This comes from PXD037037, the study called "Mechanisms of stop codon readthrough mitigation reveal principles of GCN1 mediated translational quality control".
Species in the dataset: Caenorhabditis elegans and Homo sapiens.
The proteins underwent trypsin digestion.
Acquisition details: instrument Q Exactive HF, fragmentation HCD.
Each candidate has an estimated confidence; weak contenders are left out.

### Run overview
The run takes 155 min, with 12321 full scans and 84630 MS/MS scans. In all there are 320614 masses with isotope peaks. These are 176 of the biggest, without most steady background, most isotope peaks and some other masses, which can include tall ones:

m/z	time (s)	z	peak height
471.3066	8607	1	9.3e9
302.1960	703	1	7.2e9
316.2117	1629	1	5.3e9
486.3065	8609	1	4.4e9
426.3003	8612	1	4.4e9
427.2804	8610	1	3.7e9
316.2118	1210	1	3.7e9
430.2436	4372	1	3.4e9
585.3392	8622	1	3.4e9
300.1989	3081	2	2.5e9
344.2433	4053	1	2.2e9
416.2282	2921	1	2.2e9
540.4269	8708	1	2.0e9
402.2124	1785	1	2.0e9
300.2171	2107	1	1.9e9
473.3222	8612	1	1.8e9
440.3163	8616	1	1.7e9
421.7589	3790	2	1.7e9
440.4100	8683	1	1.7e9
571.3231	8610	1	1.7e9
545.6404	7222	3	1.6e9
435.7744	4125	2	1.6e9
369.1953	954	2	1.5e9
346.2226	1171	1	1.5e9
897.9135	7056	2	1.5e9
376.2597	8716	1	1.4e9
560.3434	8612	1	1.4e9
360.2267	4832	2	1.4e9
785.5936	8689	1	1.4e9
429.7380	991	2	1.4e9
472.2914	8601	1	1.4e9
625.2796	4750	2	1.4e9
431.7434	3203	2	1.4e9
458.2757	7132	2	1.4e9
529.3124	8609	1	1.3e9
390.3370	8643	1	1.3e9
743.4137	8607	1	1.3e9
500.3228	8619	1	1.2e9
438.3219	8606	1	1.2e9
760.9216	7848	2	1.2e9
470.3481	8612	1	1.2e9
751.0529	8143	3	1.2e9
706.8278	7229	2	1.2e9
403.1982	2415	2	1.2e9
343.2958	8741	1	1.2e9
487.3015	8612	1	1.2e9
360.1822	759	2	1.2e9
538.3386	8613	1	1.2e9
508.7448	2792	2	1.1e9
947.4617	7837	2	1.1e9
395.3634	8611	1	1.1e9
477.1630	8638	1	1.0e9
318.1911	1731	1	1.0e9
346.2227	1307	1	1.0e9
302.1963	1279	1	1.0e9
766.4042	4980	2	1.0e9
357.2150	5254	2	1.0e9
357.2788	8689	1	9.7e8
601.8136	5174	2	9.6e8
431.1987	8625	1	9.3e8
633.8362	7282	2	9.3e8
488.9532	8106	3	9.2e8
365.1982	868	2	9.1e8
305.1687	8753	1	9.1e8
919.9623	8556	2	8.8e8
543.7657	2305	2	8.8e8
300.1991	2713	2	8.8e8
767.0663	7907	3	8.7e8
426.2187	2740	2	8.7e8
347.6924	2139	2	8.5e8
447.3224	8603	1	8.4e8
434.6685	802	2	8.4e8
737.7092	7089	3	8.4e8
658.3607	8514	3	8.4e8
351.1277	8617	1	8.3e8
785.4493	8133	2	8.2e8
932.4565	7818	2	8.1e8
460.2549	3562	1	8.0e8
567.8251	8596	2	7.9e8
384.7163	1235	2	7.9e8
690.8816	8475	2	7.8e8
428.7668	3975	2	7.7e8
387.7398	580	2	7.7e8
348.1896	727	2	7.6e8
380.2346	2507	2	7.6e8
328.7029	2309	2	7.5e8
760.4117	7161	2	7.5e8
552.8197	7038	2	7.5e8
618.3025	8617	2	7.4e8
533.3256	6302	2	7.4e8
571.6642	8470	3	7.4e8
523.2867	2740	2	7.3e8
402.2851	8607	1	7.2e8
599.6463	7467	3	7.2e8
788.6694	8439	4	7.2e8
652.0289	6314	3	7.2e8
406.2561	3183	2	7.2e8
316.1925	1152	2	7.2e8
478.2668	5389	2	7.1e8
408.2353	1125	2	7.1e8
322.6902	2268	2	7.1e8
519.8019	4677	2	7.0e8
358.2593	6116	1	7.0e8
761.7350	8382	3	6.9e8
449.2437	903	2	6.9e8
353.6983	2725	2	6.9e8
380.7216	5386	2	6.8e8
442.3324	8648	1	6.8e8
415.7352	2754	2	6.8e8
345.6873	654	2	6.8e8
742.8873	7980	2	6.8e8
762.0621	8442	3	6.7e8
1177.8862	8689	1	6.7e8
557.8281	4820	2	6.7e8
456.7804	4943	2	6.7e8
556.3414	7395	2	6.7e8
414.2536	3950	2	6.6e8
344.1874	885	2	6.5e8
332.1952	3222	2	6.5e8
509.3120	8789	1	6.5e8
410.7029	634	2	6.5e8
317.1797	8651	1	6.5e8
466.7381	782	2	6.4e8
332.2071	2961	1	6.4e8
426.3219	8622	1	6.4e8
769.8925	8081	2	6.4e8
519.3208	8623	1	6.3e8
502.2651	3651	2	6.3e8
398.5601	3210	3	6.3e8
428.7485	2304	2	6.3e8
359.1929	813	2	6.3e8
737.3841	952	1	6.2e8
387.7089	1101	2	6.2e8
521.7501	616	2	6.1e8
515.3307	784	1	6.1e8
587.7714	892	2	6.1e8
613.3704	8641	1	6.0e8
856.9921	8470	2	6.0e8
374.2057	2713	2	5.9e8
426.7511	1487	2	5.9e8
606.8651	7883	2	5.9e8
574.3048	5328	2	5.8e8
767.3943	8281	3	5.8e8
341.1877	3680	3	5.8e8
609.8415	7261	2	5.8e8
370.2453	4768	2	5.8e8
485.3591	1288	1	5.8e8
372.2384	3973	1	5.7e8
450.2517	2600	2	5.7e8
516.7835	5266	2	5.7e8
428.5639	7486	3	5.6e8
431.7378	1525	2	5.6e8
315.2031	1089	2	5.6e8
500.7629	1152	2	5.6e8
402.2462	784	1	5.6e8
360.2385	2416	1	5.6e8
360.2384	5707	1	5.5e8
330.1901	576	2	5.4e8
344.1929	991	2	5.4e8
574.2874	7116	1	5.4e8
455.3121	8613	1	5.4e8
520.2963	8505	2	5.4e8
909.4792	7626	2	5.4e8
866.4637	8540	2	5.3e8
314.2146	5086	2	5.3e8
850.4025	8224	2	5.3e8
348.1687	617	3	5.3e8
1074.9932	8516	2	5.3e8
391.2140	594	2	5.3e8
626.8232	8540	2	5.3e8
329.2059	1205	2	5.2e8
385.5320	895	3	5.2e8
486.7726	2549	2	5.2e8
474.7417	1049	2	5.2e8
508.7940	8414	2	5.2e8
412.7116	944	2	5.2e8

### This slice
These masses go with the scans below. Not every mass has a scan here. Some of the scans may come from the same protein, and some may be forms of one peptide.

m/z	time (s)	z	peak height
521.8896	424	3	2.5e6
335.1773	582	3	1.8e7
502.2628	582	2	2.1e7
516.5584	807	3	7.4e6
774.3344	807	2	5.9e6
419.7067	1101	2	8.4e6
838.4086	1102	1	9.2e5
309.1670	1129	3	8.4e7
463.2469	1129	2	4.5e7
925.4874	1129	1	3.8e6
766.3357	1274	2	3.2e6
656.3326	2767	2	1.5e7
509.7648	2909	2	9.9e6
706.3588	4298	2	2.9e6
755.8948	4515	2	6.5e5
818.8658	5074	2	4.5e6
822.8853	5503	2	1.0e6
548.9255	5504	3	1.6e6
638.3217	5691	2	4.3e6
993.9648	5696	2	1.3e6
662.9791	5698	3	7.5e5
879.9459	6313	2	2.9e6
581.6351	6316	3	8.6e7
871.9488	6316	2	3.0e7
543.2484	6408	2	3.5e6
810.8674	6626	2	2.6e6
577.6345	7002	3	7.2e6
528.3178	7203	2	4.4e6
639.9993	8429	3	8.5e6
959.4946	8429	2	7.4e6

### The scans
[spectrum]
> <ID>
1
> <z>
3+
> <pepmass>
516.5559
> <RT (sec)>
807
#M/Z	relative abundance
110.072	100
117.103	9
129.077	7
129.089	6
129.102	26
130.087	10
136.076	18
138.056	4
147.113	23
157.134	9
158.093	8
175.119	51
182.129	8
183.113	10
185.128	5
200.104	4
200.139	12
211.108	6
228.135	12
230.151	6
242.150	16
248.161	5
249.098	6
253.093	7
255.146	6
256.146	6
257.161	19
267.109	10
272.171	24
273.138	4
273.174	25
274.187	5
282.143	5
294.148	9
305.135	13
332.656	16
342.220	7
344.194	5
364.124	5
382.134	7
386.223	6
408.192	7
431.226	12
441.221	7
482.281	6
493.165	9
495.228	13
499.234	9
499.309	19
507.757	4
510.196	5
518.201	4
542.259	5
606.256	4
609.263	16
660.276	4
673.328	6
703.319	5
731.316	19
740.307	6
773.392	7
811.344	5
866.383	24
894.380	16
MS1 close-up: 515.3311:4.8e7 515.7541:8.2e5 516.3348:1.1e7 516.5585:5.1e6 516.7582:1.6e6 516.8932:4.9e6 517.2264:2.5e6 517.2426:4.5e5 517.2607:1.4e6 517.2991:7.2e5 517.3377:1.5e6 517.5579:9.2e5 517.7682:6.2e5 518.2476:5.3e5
Leading candidate: VQEHDMANQSNM(+15.99)K
Certainty: highly likely, 90%
Source protein: T20D4.11-like domain-containing protein (CELE_ZK105.1, Q965Z4)
Labelled peaks: y1 (147.113), y2 (294.148), y3 (408.192), y4 (495.228), b2 (228.135), b5 (609.263), b5^2 (305.135), b6 (740.307), b7 (811.344), y1-H2O (129.102), y1-NH3 (130.087), y2-CH4SO (230.151), y3-CH4SO (344.194), y4-CH4SO (431.226), y5-NH3 (606.256), y6-CH4SO (673.328), b2-NH3 (211.108), a2 (200.139), EHD-H2O internal (364.124), EHD internal (382.134), QEHD internal (510.196), H immonium (110.072)

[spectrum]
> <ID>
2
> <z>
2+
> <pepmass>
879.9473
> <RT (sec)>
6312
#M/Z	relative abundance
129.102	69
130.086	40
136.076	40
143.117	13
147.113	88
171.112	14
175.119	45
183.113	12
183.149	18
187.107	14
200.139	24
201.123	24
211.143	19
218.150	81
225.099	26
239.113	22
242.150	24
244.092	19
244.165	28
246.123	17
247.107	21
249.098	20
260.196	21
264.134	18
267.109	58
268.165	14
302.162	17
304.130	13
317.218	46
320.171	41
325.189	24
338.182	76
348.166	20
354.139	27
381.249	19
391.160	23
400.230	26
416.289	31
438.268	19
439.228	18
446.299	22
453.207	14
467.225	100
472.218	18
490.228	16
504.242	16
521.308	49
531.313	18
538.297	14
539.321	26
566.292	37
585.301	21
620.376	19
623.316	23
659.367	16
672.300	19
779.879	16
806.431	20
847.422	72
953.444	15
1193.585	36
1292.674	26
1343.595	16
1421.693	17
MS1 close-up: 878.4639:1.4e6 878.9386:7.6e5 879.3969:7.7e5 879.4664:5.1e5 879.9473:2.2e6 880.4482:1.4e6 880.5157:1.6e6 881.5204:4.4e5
Leading candidate: LSHEVGW(+15.99)QFQDVVAK
Certainty: more likely than not, 75%
Source protein: Large ribosomal subunit protein uL13 (rpl-13A, Q27389), if the peptide is right
Labelled peaks: y1 (147.113), y2 (218.150), y3 (317.218), y4 (416.289), y5 (531.313), y6 (659.367), y7 (806.431), y10 (1193.585), y11 (1292.674), y12 (1421.693), y13^2 (779.879), b2 (201.123), b3 (338.182), b4 (467.225), b5 (566.292), b6 (623.316), b8 (953.444), b11 (1343.595), b11^2 (672.300), y1-H2O (129.102), y1-NH3 (130.086), y2-H2O (200.139), b2-H2O (183.113), b3-H2O (320.171), a4 (439.228), a5 (538.297), VA-CO internal (143.117), VA internal (171.112), SH internal (225.099), HE-CO internal (239.113), QD internal (244.092), HE-H2O internal (249.098), HE internal (267.109), SHE internal (354.139), FQD internal (391.160), SHEV internal (453.207), FQDV internal (490.228)

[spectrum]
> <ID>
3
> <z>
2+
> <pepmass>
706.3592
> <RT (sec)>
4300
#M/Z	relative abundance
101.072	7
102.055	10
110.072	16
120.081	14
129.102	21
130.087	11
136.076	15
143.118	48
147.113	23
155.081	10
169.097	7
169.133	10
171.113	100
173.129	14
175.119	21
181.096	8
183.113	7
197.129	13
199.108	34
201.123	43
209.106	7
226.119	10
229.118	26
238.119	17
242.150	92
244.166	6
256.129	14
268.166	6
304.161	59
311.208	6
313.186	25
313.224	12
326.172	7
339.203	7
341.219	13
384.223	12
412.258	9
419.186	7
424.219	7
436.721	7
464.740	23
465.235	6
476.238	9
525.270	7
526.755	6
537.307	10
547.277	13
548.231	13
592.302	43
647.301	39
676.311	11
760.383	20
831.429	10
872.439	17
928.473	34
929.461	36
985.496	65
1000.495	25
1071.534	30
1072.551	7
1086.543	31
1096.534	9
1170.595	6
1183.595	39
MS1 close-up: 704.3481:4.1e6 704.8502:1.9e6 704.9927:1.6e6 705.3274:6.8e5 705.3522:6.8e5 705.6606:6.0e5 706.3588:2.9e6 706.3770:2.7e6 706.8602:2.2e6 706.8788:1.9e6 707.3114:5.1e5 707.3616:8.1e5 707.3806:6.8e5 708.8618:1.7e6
Leading candidate: VEPTGPAIVEDER
Certainty: almost certain, 99%
Source protein: Probable 26S proteasome regulatory subunit 10B (rpt-4, O17071)
Labelled peaks: y1 (175.119), y2 (304.161), y3 (419.186), y4 (548.231), y5 (647.301), y6 (760.383), y7 (831.429), y8 (928.473), y8^2 (464.740), y9 (985.496), y10 (1086.543), y11 (1183.595), y11^2 (592.302), b2 (229.118), b3 (326.172), a2 (201.123), GPA internal (226.119), PTG-H2O internal (238.119), PTG internal (256.129), GPAI internal (339.203), PTGPA internal (424.219), PTGPAI internal (537.307), E immonium (102.055)

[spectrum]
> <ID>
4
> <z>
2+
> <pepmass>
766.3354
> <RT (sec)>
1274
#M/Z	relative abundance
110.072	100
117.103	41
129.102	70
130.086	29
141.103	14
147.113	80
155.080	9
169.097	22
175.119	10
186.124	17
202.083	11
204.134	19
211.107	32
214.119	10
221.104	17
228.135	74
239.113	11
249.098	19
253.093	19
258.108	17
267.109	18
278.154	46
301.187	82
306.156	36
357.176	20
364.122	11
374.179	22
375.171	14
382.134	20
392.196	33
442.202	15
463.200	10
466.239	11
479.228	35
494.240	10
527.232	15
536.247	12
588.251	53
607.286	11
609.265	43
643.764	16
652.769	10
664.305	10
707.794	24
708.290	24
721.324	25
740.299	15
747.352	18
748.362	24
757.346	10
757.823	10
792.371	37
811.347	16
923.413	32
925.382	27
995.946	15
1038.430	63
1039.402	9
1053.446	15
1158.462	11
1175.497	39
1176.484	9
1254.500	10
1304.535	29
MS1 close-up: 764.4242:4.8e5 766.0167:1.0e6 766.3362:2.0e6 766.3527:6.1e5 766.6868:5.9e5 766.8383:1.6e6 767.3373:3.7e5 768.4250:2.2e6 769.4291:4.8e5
Relative to scan 1, the neutral mass is about 15.99 Da lighter. The peaks in common include that scan's b2, b5, b6, b7 and y1. Shifted by that mass: scan 1's y2 to 278.154, y3 to 392.196, y4 to 479.228.
Leading candidate: VQEHDMANQSNMK
Certainty: almost certain, 99%
Source protein: T20D4.11-like domain-containing protein (CELE_ZK105.1, Q965Z4)
Labelled peaks: y1 (147.113), y2 (278.154), y3 (392.196), y4 (479.228), y5 (607.286), y6 (721.324), y7 (792.371), y8 (923.413), y9 (1038.430), y10 (1175.497), y10^2 (588.251), y11 (1304.535), y11^2 (652.769), b2 (228.135), b3 (357.176), b4 (494.240), b5 (609.265), b6 (740.299), b7 (811.347), b8 (925.382), b8^2 (463.200), b9 (1053.446), b9^2 (527.232), b11 (1254.500), y1-H2O (129.102), y1-NH3 (130.086), y3-NH3 (375.171), y10-NH3 (1158.462), y11-H2O^2 (643.764), y12-H2O^2 (707.794), y12-NH3^2 (708.290), b2-NH3 (211.107), a4 (466.239), precursor-NH3^2 (757.823), SN internal (202.083), EH-CO internal (239.113), EH-H2O internal (249.098), HD internal (253.093), QE internal (258.108), EH internal (267.109), EHD internal (382.134), H immonium (110.072)

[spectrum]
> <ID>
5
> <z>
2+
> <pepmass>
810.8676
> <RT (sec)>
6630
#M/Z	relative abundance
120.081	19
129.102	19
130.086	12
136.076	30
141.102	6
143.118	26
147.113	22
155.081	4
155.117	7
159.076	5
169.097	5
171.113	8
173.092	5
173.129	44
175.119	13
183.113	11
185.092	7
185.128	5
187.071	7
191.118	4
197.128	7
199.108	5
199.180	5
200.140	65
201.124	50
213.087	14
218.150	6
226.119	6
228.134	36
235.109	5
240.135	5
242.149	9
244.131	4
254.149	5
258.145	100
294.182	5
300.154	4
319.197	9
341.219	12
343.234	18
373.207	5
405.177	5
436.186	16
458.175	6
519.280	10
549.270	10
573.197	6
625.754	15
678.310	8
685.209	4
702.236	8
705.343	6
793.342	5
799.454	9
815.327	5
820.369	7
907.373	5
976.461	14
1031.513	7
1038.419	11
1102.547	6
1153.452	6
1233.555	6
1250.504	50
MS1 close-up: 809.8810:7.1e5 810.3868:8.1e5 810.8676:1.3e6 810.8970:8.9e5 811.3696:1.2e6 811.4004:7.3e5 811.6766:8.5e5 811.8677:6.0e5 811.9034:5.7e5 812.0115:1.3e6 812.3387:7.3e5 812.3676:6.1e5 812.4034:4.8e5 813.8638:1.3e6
Leading candidate: SIGIPDMNDEIC(+57.02)EK
Certainty: almost certain, 99%
Source protein: T20D4.11-like domain-containing protein (CELE_ZK105.1, Q965Z4)
Labelled peaks: y1 (147.113), y3 (436.186), y4 (549.270), y5 (678.310), y6 (793.342), y8 (1038.419), y9 (1153.452), y10 (1250.504), y10^2 (625.754), b2 (201.124), b3 (258.145), y1-H2O (129.102), y1-NH3 (130.086), b2-H2O (183.113), b3-H2O (240.135), a2 (173.129), IG-CO internal (143.118), IG internal (171.113), PD-CO internal (185.092), PD internal (213.087), PDMND internal (573.197), PDMNDE internal (702.236)

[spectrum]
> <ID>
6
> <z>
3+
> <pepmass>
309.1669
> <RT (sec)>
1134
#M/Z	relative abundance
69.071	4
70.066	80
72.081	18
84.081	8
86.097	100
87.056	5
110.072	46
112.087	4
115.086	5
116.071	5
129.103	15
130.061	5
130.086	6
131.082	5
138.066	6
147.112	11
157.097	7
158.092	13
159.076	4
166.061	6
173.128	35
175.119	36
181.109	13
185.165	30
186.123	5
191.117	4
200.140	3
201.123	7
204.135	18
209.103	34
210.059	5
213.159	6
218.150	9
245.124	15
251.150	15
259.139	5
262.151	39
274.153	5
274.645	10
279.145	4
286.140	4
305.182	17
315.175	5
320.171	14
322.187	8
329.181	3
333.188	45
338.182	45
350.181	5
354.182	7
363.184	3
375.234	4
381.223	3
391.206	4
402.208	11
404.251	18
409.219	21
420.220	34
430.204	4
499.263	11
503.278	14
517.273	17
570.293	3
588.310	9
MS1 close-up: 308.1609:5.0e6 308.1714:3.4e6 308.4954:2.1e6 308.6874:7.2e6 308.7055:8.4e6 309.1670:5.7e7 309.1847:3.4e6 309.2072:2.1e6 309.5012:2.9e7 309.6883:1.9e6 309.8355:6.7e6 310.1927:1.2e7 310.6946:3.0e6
Leading candidate: SLHAPSASR
Certainty: almost certain, 99%
Source protein: Large ribosomal subunit protein uL13 (rpl-13A, Q27389)
Labelled peaks: y1 (175.119), y2 (262.151), y3 (333.188), y4 (420.220), y5 (517.273), y5^2 (259.139), y6 (588.310), y7^2 (363.184), b2 (201.123), b3 (338.182), b4 (409.219), y1-NH3 (158.092), y2-NH3 (245.124), y3-H2O (315.175), y4-H2O (402.208), y5-H2O (499.263), y7-H2O^2 (354.182), b3-H2O (320.171), b4-H2O (391.206), a2 (173.128), a4 (381.223), SA-CO internal (131.082), SA internal (159.076), HA-CO internal (181.109), HA internal (209.103), LH internal (251.150), LHA internal (322.187), P immonium (70.066), L/I immonium (86.097), H immonium (110.072), R-NH3 immonium (112.087)

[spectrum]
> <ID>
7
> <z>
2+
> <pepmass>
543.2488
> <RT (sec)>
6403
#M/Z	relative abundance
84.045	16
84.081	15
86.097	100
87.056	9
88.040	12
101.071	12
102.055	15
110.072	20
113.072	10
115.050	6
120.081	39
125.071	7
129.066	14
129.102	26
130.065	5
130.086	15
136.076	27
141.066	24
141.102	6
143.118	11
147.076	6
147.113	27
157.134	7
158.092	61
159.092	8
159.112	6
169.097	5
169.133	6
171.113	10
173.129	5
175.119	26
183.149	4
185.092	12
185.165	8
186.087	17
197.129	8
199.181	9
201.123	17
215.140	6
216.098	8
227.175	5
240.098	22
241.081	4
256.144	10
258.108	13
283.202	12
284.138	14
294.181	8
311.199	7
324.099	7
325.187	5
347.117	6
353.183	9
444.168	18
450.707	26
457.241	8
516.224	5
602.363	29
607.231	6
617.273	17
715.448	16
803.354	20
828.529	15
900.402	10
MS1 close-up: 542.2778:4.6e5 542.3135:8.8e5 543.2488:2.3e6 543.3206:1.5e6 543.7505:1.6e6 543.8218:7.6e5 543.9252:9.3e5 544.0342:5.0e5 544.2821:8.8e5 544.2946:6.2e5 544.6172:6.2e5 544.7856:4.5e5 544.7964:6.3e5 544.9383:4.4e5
Leading candidate: NAPWC(+57.02)YFK
Certainty: almost certain, 99%
Source protein: P-type domain-containing protein (aagr-2, Q21750)
Labelled peaks: y1 (147.113), y2 (294.181), y3 (457.241), y4 (617.273), y5 (803.354), y6 (900.402), y6^2 (450.707), b2 (186.087), y1-H2O (129.102), y1-NH3 (130.086), a1 (87.056), a2 (158.092), PWC(+57.02) internal (444.168), PWC(+57.02)Y internal (607.231), K-NH3 immonium (84.081), F immonium (120.081), Y immonium (136.076), W immonium (159.092)

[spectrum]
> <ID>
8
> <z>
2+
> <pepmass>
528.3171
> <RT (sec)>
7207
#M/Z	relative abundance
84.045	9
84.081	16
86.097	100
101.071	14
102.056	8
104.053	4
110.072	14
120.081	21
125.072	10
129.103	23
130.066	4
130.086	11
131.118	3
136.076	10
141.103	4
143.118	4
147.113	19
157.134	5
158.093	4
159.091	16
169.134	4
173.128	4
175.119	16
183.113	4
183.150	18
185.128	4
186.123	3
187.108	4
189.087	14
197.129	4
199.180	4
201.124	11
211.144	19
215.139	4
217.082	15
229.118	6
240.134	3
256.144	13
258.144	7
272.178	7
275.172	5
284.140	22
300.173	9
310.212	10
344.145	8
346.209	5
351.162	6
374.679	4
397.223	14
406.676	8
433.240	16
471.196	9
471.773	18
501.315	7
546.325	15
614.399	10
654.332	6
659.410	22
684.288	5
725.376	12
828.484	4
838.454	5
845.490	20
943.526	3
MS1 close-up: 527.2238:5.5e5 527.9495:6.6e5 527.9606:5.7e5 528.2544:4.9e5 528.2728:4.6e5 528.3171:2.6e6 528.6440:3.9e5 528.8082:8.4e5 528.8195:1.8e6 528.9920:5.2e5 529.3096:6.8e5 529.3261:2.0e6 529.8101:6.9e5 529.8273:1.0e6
Leading candidate: LPWLISAQK
Certainty: almost certain, 99%
Source protein: Prolyl Carboxy Peptidase like (pcp-4, Q9GRV9)
Labelled peaks: y1 (147.113), y2 (275.172), y3 (346.209), y4 (433.240), y5 (546.325), y6 (659.410), y7 (845.490), y8^2 (471.773), b2 (211.144), b3 (397.223), y1-H2O (129.103), y1-NH3 (130.086), y2-NH3 (258.144), a2 (183.150), IS-CO internal (173.128), IS-H2O internal (183.113), IS internal (201.124), PW-CO internal (256.144), WL-CO internal (272.178), PW internal (284.140), WL internal (300.173), Q-NH3 immonium (84.045), K-NH3 immonium (84.081), L/I immonium (86.097), Q immonium (101.071), W immonium (159.091)
Another precursor seems to contribute: LDDVIAALAR, 2+, precursor 528.81. Ions: y1 (175.119), b2 (229.118), b3 (344.145), y5 (501.315), y6 (614.399), y9 (943.526)

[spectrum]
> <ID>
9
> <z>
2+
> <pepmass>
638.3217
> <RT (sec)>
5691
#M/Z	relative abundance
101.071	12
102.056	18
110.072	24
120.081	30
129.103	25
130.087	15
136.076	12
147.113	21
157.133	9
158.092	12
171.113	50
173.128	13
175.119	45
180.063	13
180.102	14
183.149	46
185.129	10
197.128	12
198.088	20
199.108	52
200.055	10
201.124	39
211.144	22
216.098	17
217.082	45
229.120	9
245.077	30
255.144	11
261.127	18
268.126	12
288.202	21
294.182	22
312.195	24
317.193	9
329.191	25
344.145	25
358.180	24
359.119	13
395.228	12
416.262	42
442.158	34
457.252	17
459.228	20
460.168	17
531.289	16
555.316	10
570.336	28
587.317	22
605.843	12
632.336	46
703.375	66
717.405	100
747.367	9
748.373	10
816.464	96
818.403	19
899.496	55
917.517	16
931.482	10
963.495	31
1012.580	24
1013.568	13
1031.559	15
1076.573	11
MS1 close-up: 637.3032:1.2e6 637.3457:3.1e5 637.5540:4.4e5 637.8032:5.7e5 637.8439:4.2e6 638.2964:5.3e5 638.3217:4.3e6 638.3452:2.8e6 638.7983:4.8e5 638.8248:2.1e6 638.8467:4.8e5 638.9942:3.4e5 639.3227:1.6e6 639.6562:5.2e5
Leading candidate: DDILADTQDIR isolated at M+1
Certainty: highly likely, 90%
Source protein: Lipase (lipl-7, O17766)
Labelled peaks: y1 (175.119), y2 (288.202), y4 (531.289), y5 (632.336), y6 (747.367), y7 (818.403), y8 (931.482), b3 (344.145), y1-NH3 (158.092), Q immonium (101.071), y6 isotope (748.373)

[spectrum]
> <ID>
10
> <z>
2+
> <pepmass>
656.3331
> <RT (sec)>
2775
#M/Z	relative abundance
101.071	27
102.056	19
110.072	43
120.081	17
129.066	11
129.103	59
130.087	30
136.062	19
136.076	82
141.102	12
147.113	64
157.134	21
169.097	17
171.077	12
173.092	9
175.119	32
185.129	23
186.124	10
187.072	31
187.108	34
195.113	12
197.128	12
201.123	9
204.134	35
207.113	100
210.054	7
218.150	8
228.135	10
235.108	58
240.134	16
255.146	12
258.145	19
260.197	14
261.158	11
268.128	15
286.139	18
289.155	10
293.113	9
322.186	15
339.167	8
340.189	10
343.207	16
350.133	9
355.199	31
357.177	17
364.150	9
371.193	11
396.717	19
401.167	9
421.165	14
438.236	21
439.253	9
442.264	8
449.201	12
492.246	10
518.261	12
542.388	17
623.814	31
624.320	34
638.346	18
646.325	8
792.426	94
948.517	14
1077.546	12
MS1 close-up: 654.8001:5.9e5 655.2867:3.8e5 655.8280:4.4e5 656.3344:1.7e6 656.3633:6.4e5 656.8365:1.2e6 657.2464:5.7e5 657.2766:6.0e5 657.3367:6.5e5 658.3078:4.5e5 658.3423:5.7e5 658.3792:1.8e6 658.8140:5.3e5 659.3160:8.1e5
Leading candidate: AYEGVPAK(+58.01)YQK
Certainty: more likely than not, 70%
Source protein: Large ribosomal subunit protein uL13 (rpl-13A, Q27389), if the peptide is right
Labelled peaks: y1 (147.113), y3 (438.236), y6 (792.426), y6^2 (396.717), y8 (948.517), y9 (1077.546), b2 (235.108), b3 (364.150), y1-H2O (129.103), y1-NH3 (130.087), y2-NH3 (258.145), a2 (207.113), EGV-H2O internal (268.128), EGV internal (286.139), YEG internal (350.133), PAK(+58.01) internal (355.199), YEGV internal (449.201), PAK(+58.01)Y internal (518.261), Q immonium (101.071), E immonium (102.056), Y immonium (136.076)

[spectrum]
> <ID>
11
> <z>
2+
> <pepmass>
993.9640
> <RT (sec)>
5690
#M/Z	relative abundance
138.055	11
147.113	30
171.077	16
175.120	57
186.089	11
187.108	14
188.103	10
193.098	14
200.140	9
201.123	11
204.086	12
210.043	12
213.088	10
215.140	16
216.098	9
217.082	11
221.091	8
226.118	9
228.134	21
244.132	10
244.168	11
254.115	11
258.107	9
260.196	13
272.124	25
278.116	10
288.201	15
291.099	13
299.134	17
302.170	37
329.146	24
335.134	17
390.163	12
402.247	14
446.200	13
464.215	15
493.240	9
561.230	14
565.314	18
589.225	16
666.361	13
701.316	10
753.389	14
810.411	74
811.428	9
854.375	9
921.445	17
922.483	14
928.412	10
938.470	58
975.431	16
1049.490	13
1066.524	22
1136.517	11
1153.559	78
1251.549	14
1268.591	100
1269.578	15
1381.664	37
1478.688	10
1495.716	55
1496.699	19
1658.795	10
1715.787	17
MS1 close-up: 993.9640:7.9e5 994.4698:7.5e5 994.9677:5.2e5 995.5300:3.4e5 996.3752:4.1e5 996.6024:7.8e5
Leading candidate: DGVGYNLDSQQGSTYNLR
Certainty: almost certain, 99%
Source protein: P-type domain-containing protein (aagr-2, Q21750)
Labelled peaks: y1 (175.120), y2 (288.201), y3 (402.247), y4 (565.314), y5 (666.361), y6 (753.389), y7 (810.411), y8 (938.470), y9 (1066.524), y10 (1153.559), y11 (1268.591), y12 (1381.664), y13 (1495.716), y14 (1658.795), y15 (1715.787), b3 (272.124), b4 (329.146), y8-NH3 (921.445), y9-NH3 (1049.490), y10-NH3 (1136.517), y11-NH3 (1251.549), y13-NH3 (1478.688), b3-H2O (254.115), b6-NH3 (589.225), b7-H2O (701.316), a3 (244.132), QG internal (186.089), SQ-CO internal (188.103), GY-CO internal (193.098), NL-CO internal (200.140), SQ internal (216.098), GY internal (221.091), NL internal (228.134), YN internal (278.116), GYN internal (335.134)

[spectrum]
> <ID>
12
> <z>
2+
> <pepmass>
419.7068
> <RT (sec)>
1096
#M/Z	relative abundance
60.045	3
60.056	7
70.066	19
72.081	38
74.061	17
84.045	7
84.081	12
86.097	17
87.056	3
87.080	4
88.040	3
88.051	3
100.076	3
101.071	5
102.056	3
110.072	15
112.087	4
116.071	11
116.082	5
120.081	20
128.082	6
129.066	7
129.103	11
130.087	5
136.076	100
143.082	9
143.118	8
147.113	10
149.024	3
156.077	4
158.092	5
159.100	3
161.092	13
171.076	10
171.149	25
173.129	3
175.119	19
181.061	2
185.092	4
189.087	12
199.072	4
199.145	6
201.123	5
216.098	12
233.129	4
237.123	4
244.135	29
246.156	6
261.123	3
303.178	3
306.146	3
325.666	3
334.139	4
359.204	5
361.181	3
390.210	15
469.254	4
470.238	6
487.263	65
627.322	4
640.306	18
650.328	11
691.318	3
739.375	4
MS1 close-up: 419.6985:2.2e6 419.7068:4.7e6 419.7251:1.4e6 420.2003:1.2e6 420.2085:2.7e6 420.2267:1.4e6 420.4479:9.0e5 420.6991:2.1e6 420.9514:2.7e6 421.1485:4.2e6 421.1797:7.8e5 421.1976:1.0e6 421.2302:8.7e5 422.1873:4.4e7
Leading candidate: STYPSAGR
Certainty: almost certain, 99%
Source protein: P-type domain-containing protein (aagr-2, Q21750)
Labelled peaks: y1 (175.119), y3 (303.178), y4 (390.210), y5 (487.263), y5^2 (244.135), y6 (650.328), y6^2 (325.666), b2 (189.087), y1-NH3 (158.092), y5-H2O (469.254), y5-NH3 (470.238), b2-H2O (171.076), b3-H2O (334.139), a1 (60.045), a2 (161.092), AG-CO internal (101.071), AG internal (129.066), PS internal (185.092), SAG internal (216.098), YP-CO internal (233.129), YP internal (261.123), P immonium (70.066), T immonium (74.061), R-NH3 immonium (112.087), Y immonium (136.076)

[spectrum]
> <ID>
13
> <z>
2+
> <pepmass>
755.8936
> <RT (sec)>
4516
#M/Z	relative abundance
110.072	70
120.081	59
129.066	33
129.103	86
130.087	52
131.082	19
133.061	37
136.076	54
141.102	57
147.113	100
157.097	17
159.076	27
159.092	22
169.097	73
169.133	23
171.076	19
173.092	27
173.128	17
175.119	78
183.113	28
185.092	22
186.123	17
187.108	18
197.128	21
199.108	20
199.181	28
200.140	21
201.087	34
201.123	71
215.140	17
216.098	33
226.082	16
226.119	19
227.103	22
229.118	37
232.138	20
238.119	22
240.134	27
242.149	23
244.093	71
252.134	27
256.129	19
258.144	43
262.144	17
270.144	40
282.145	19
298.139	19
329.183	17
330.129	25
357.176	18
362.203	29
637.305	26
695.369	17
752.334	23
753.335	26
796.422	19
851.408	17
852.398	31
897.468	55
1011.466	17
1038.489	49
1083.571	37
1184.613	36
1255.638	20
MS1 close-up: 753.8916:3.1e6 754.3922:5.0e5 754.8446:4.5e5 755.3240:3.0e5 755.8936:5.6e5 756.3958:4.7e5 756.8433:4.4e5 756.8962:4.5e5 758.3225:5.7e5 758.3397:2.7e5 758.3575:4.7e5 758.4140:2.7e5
Leading candidate: ASPATSVTTGYLSQK
Certainty: almost certain, 99%
Source protein: Prolyl Carboxy Peptidase like (pcp-4, Q9GRV9)
Labelled peaks: y1 (147.113), y3 (362.203), y6 (695.369), y7 (796.422), y8 (897.468), y10 (1083.571), y11 (1184.613), b2 (159.076), b3 (256.129), y1-H2O (129.103), y1-NH3 (130.087), y2-NH3 (258.144), b3-H2O (238.119), a2 (131.082), PAT-H2O internal (252.134), PAT internal (270.144), LSQ internal (329.183), SPAT internal (357.176), Y immonium (136.076)

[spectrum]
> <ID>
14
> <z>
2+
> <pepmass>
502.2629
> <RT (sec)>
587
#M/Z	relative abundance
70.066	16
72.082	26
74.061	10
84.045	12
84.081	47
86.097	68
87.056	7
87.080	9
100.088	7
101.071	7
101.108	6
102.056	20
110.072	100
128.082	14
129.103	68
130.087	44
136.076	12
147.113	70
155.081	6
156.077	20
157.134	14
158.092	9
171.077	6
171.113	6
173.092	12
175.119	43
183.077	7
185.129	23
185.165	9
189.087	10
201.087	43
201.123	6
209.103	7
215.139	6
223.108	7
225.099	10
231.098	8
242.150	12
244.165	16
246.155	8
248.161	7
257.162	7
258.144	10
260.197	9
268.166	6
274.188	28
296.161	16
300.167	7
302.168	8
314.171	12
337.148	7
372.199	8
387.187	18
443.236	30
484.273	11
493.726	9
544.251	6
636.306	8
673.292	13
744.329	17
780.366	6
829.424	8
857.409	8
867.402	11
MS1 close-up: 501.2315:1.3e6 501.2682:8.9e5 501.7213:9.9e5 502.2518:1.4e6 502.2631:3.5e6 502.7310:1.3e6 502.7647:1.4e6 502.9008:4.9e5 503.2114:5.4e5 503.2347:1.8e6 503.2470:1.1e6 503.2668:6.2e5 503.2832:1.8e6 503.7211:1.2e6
Leading candidate: TNRGN(+0.98)EALK
Certainty: highly likely, 85%
Other contenders: TN(+0.98)RGNEALK (less likely, 10%)
The site of the modification is ambiguous.
Source protein: Large ribosomal subunit protein uL13 (rpl-13A, Q27389)
Labelled peaks (top candidate): y1 (147.113), y2 (260.197), b3 (372.199), b5 (544.251), b6 (673.292), b6^2 (337.148), b7 (744.329), b8 (857.409), y1-H2O (129.103), y1-NH3 (130.087), a1 (74.061), EAL-H2O internal (296.161), EAL internal (314.171), E-H2O immonium (84.045), K-NH3 immonium (84.081), L/I immonium (86.097), N immonium (87.056), K immonium (101.108), E immonium (102.056)

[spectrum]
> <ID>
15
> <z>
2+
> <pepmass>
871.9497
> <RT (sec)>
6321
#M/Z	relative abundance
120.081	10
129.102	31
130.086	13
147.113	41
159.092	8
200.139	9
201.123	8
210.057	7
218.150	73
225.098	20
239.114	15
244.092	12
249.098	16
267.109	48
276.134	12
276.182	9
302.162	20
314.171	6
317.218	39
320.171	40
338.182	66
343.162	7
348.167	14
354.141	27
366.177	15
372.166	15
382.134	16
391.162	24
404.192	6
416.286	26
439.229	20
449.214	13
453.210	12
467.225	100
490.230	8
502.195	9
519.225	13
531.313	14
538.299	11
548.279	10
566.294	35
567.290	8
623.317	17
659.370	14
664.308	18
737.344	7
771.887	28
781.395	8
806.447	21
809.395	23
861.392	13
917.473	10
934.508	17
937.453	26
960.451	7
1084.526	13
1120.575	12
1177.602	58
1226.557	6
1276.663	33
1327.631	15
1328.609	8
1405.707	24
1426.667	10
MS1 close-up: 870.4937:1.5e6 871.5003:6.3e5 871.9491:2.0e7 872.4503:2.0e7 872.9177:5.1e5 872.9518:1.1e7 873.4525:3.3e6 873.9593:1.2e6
Leading candidate: LSHEVGWQFQDVVAK
Certainty: almost certain, 99%
Source protein: Large ribosomal subunit protein uL13 (rpl-13A, Q27389)
Labelled peaks: y1 (147.113), y2 (218.150), y3 (317.218), y4 (416.286), y5 (531.313), y6 (659.370), y7 (806.447), y8 (934.508), y9 (1120.575), y10 (1177.602), y11 (1276.663), y12 (1405.707), y13^2 (771.887), b2 (201.123), b3 (338.182), b4 (467.225), b5 (566.294), b6 (623.317), b7 (809.395), b8 (937.453), b9 (1084.526), b11^2 (664.308), b12 (1426.667), y1-H2O (129.102), y1-NH3 (130.086), y2-H2O (200.139), y8-NH3 (917.473), b3-H2O (320.171), b4-H2O (449.214), b5-H2O (548.279), a4 (439.229), a5 (538.299), a7 (781.395), SH internal (225.098), HE-CO internal (239.114), QD internal (244.092), HE-H2O internal (249.098), HE internal (267.109), QF internal (276.134), DVV internal (314.171), QDV internal (343.162), HEV-H2O internal (348.167), SHE internal (354.141), HEV internal (366.177), GWQ internal (372.166), FQD internal (391.162), QFQ internal (404.192), SHEV internal (453.210), FQDV internal (490.230), F immonium (120.081), W immonium (159.092)

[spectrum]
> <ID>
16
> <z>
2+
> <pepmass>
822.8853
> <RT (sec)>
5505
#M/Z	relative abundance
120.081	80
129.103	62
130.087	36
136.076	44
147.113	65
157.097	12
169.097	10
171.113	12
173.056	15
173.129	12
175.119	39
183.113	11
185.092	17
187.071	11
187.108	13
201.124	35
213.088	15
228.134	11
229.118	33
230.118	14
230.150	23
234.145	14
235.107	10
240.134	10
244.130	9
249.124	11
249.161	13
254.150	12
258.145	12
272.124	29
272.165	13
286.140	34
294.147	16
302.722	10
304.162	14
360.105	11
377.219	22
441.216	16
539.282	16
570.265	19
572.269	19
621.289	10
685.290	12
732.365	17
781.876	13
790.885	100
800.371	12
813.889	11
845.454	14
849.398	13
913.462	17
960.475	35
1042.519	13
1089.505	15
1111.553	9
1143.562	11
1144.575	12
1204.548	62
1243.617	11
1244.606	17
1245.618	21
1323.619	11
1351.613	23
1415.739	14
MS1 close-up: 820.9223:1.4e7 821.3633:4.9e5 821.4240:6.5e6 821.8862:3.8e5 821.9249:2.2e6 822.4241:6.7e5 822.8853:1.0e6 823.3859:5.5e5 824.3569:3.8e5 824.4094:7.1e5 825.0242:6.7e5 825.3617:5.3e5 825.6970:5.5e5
Leading candidate: AEREFVIDEDFM(+15.99)K
Certainty: almost certain, 99%
Source protein: Probable 26S proteasome regulatory subunit 10B (rpt-4, O17071)
Labelled peaks: y1 (147.113), y2 (294.147), y3 (441.216), y5 (685.290), b6 (732.365), b7 (845.454), b8 (960.475), b10 (1204.548), b11 (1351.613), y1-H2O (129.103), y1-NH3 (130.087), y2-CH4SO (230.150), y3-CH4SO (377.219), y5-CH4SO (621.289), y7-CH4SO (849.398), a11 (1323.619), precursor-CH4SO^2 (790.885), DED internal (360.105), F immonium (120.081)

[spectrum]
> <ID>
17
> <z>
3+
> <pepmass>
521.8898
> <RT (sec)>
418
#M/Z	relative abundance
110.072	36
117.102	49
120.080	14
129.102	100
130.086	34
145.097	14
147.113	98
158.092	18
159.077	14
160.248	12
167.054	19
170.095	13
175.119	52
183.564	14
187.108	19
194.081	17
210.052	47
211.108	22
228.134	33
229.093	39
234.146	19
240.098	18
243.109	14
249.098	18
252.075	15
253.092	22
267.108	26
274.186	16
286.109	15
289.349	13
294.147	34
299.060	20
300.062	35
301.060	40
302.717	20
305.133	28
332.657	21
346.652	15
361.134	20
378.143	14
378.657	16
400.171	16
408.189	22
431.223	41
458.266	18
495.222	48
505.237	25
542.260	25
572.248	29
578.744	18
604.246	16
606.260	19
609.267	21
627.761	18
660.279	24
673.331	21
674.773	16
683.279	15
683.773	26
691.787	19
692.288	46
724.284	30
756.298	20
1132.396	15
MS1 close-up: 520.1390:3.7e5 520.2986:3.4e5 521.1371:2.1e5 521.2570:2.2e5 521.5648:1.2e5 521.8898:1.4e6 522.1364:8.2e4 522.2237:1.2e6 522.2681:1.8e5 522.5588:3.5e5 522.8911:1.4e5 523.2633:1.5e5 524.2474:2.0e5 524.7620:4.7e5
Against scan 1, this peptide measures about 16.00 Da heavier. Shared peaks include scan 1's b2, b5, b5^2, y1, y2, y3 and y4. Shifted by that mass: that scan's b6 to 756.298.
Leading candidate: VQEHDM(+15.99)ANQSNM(+15.99)K
Certainty: almost certain, 99%
Source protein: T20D4.11-like domain-containing protein (CELE_ZK105.1, Q965Z4)
Labelled peaks: y1 (147.113), y2 (294.147), y3 (408.189), y4 (495.222), y10^2 (604.246), b2 (228.134), b5 (609.267), b5^2 (305.133), b6 (756.298), b6^2 (378.657), b10^2 (578.744), y1-H2O (129.102), y1-NH3 (130.086), y4-CH4SO (431.223), y5-NH3 (606.260), y6-CH4SO (673.331), y10-CH4SO^2 (572.248), y12-NH3^2 (724.284), b2-NH3 (211.108), H immonium (110.072)

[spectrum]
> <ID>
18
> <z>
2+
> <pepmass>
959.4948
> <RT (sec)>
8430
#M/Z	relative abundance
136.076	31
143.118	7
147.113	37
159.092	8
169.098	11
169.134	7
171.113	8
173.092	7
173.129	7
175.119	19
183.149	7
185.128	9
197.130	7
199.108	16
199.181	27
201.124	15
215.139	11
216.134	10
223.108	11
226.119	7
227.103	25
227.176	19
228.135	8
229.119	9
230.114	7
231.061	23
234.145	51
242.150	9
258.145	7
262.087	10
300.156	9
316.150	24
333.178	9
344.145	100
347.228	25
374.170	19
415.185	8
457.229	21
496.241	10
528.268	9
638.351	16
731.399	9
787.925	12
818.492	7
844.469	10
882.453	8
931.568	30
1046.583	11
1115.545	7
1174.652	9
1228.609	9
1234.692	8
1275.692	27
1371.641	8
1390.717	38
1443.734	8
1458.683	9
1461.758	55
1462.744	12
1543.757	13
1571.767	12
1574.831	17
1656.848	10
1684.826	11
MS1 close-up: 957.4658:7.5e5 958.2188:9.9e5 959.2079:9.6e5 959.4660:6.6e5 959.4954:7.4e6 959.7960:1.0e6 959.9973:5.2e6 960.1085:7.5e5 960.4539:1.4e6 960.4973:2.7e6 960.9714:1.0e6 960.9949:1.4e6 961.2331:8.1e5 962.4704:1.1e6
Leading candidate: DDILADTQDIRDSILSK
Certainty: almost certain, 99%
Source protein: Lipase (lipl-7, O17766)
Labelled peaks: y1 (147.113), y2 (234.145), y3 (347.228), y8 (931.568), y9 (1046.583), y10 (1174.652), y11 (1275.692), y11^2 (638.351), y12 (1390.717), y13 (1461.758), y14 (1574.831), y14^2 (787.925), y15^2 (844.469), b2 (231.061), b3 (344.145), b4 (457.229), b5 (528.268), b12 (1371.641), b13 (1458.683), b14 (1571.767), b15 (1684.826), y2-H2O (216.134), y13-H2O (1443.734), a3 (316.150), a14 (1543.757), a15 (1656.848), SI-CO internal (173.129), LA internal (185.128), IL-CO internal (199.181), SI internal (201.124), IL internal (227.176), DI internal (229.119), TQ internal (230.114), LAD internal (300.156)

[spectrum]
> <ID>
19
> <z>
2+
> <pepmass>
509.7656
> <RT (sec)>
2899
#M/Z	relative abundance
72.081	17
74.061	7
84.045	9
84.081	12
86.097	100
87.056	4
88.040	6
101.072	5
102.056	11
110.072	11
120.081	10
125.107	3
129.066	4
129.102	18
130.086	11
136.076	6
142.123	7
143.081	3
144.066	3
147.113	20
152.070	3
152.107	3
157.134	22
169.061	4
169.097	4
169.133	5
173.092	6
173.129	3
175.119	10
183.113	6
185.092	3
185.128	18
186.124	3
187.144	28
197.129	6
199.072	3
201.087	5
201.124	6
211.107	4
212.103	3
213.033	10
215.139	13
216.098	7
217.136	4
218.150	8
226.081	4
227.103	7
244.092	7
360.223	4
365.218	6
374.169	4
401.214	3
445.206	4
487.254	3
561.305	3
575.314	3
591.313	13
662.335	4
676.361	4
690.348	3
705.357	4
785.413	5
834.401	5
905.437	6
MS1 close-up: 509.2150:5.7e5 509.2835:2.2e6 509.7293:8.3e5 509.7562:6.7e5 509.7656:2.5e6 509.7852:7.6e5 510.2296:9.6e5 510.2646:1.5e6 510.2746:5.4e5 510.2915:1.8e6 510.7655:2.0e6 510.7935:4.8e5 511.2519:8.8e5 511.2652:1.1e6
Leading candidate: LAENPEFAK
Certainty: almost certain, 99%
Source protein: Lipase (lipl-7, O17766)
Labelled peaks: y1 (147.113), y2 (218.150), y3 (365.218), y5 (591.313), y6 (705.357), y7 (834.401), y8 (905.437), b2 (185.128), y1-H2O (129.102), y1-NH3 (130.086), y2-NH3 (201.124), a2 (157.134), AE-CO internal (173.092), AE internal (201.087), NP internal (212.103), EN-CO internal (216.098), EN-H2O internal (226.081), PE internal (227.103), EN internal (244.092), PEF internal (374.169), PEFA internal (445.206), E-H2O immonium (84.045), K-NH3 immonium (84.081), L/I immonium (86.097), N immonium (87.056), E immonium (102.056), F immonium (120.081)

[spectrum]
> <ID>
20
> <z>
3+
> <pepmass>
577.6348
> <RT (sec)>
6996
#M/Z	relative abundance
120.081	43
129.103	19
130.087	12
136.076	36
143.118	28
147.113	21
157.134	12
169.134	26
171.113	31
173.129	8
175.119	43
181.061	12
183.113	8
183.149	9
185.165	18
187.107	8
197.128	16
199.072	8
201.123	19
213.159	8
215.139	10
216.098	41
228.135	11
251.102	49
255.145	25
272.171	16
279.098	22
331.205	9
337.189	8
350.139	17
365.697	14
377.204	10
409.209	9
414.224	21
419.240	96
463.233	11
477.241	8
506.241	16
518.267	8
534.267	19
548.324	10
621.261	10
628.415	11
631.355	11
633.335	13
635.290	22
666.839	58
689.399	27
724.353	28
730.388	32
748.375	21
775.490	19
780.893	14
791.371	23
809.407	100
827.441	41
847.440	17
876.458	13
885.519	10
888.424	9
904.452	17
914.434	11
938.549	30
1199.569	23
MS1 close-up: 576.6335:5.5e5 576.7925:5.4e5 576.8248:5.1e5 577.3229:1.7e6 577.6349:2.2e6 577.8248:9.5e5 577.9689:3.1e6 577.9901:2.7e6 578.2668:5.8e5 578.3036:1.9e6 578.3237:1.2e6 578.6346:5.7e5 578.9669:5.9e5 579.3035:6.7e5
Leading candidate: IGIDGRYEPPVDFPR
Certainty: almost certain, 99%
Source protein: P-type domain-containing protein (aagr-2, Q21750)
Labelled peaks: y1 (175.119), y2 (272.171), y3 (419.240), y4 (534.267), y5 (633.335), y6 (730.388), y6^2 (365.697), y7 (827.441), y7^2 (414.224), y11^2 (666.839), y12^2 (724.353), y13^2 (780.893), y14^2 (809.407), b2 (171.113), b8 (904.452), y2-NH3 (255.145), a2 (143.118), a8 (876.458), PV-CO internal (169.134), PV internal (197.128), PPVD internal (409.209), F immonium (120.081), Y immonium (136.076)
Another precursor seems to contribute: LPEHVIPVVIEETEK, 3+, precursor 577.99. Ions: y1 (147.113), y3 (377.204), y5 (635.290), b6 (689.399), y6 (748.375), y7 (847.440), b8 (885.519)

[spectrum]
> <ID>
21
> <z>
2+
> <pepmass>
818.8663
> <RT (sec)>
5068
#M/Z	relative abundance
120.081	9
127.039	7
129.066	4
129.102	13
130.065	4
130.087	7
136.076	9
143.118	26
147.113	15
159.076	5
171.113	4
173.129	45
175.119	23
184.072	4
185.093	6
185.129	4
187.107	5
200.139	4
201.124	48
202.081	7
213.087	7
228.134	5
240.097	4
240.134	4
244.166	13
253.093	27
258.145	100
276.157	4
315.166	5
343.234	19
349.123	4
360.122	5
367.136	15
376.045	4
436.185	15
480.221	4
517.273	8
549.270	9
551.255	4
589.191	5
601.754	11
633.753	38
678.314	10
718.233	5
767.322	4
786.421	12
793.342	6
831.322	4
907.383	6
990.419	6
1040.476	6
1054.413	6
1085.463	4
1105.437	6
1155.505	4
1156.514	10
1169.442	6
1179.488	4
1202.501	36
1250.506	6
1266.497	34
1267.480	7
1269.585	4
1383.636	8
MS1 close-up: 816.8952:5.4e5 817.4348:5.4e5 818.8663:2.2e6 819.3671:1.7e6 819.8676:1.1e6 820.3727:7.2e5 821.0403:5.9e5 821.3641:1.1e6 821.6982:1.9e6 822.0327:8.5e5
Relative to scan 5, the neutral mass is about 16.00 Da heavier. Shared peaks include that scan's b2, b3, y1, y3, y4, y5 and y6. Shifted by that mass, divided by the ion's charge: scan 5's y8 to 1054.413, y9 to 1169.442, y10 to 1266.497, y10^2 to 633.753.
Leading candidate: SIGIPDM(+15.99)NDEIC(+57.02)EK
Certainty: almost certain, 99%
Source protein: T20D4.11-like domain-containing protein (CELE_ZK105.1, Q965Z4)
Labelled peaks: y1 (147.113), y2 (276.157), y3 (436.185), y4 (549.270), y5 (678.314), y6 (793.342), y7 (907.383), y8 (1054.413), y9 (1169.442), y10 (1266.497), y10^2 (633.753), b2 (201.124), b3 (258.145), y1-H2O (129.102), y1-NH3 (130.087), y8-CH4SO (990.419), y10-CH4SO (1202.501), y10-CH4SO^2 (601.754), b3-H2O (240.134), a2 (173.129), IG-CO internal (143.118), IG internal (171.113), PD-CO internal (185.093), PD internal (213.087), PDM(+15.99) internal (360.122), PDM(+15.99)ND internal (589.191), PDM(+15.99)NDE internal (718.233)

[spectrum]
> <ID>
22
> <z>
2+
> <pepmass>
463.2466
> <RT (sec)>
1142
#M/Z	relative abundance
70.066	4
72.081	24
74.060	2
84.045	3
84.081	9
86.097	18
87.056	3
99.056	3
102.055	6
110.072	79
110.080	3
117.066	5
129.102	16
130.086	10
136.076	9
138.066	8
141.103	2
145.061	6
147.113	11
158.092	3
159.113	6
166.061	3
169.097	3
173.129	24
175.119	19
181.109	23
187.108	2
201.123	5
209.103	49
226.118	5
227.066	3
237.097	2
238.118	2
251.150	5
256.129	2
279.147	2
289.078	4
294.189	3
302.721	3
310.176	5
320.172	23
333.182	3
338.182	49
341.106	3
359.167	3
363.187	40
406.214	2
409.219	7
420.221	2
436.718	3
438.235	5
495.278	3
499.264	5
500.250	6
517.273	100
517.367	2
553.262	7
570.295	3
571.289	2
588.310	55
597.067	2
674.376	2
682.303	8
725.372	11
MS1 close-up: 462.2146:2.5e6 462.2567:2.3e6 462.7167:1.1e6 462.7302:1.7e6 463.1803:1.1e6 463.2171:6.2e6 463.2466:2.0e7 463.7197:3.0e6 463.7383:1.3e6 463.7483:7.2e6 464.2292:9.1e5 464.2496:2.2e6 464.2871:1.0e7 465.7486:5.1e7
The same neutral mass as scan 6, in a different charge state and at about the same time. Recurring here: that scan's b2, b3, b4, y1, y4, y5, y6 and y7^2.
Leading candidate: SLHAPSASR
Certainty: almost certain, 99%
Source protein: Large ribosomal subunit protein uL13 (rpl-13A, Q27389)
Labelled peaks: y1 (175.119), y4 (420.221), y5 (517.273), y6 (588.310), y7 (725.372), y7^2 (363.187), b2 (201.123), b3 (338.182), b4 (409.219), y1-NH3 (158.092), y5-H2O (499.264), y5-NH3 (500.250), y6-H2O (570.295), y6-NH3 (571.289), b3-H2O (320.172), a2 (173.129), AP-CO internal (141.103), AP internal (169.097), HA-CO internal (181.109), HA internal (209.103), APS-H2O internal (238.118), LH internal (251.150), APS internal (256.129), P immonium (70.066), L/I immonium (86.097), H immonium (110.072)

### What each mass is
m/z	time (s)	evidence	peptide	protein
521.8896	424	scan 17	VQEHDM(+15.99)ANQSNM(+15.99)K	T20D4.11-like domain-containing protein (Q965Z4)
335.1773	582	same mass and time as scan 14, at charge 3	TNRGN(+0.98)EALK (site uncertain)	rpl-13A
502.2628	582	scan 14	TNRGN(+0.98)EALK (site uncertain)	rpl-13A
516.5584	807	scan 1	VQEHDMANQSNM(+15.99)K	T20D4.11-like domain-containing protein (Q965Z4)
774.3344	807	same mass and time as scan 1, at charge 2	VQEHDMANQSNM(+15.99)K	T20D4.11-like domain-containing protein (Q965Z4)
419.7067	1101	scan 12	STYPSAGR	aagr-2
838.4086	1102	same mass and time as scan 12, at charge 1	STYPSAGR	aagr-2
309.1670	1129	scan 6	SLHAPSASR	rpl-13A
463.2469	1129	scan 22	SLHAPSASR	rpl-13A
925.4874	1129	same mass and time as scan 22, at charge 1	SLHAPSASR	rpl-13A
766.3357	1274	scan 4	VQEHDMANQSNMK	T20D4.11-like domain-containing protein (Q965Z4)
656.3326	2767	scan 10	AYEGVPAK(+58.01)YQK (uncertain)	rpl-13A, if the peptide is right
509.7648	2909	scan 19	LAENPEFAK	lipl-7
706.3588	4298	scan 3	VEPTGPAIVEDER	rpt-4
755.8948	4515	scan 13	ASPATSVTTGYLSQK	pcp-4
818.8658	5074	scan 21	SIGIPDM(+15.99)NDEIC(+57.02)EK	T20D4.11-like domain-containing protein (Q965Z4)
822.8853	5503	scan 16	AEREFVIDEDFM(+15.99)K	rpt-4
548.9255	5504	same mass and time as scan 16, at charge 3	AEREFVIDEDFM(+15.99)K	rpt-4
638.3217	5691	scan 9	DDILADTQDIR isolated at M+1	lipl-7
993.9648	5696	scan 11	DGVGYNLDSQQGSTYNLR	aagr-2
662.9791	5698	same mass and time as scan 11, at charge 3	DGVGYNLDSQQGSTYNLR	aagr-2
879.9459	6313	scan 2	LSHEVGW(+15.99)QFQDVVAK (uncertain)	rpl-13A, if the peptide is right
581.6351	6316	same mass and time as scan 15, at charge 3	LSHEVGWQFQDVVAK	rpl-13A
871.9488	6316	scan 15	LSHEVGWQFQDVVAK	rpl-13A
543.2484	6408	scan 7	NAPWC(+57.02)YFK	aagr-2
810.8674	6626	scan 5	SIGIPDMNDEIC(+57.02)EK	T20D4.11-like domain-containing protein (Q965Z4)
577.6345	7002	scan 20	IGIDGRYEPPVDFPR	aagr-2
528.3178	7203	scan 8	LPWLISAQK	pcp-4
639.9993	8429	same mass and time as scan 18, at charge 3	DDILADTQDIRDSILSK	lipl-7
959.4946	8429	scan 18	DDILADTQDIRDSILSK	lipl-7

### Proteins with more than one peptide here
- Scans 1, 4, 5, 17 and 21: 2 peptides of T20D4.11-like domain-containing protein (CELE_ZK105.1, Q965Z4). These scans cover residues 55-67 and 132-145 of its 186 residues.
- Scans 3 and 16: 2 peptides of Probable 26S proteasome regulatory subunit 10B (rpt-4, O17071). These scans cover residues 10-22 and 374-386 of its 406 residues.
- Scans 6, 14, 15 and 22: 3 peptides of Large ribosomal subunit protein uL13 (rpl-13A, Q27389). These scans cover residues 93-101, 118-126 and 141-155 of its 202 residues. Scans 2 and 10 may belong here too.
- Scans 7, 11, 12 and 20: 4 peptides of P-type domain-containing protein (aagr-2, Q21750). These scans cover residues 50-75, 106-120 and 572-579 of its 955 residues.
- Scans 8 and 13: 2 peptides of Prolyl Carboxy Peptidase like (pcp-4, Q9GRV9). These scans cover residues 33-47 and 602-610 of its 1042 residues.
- Scans 9, 18 and 19: 3 peptides of Lipase (lipl-7, O17766). These scans cover residues 177-185 and 337-353 of its 409 residues.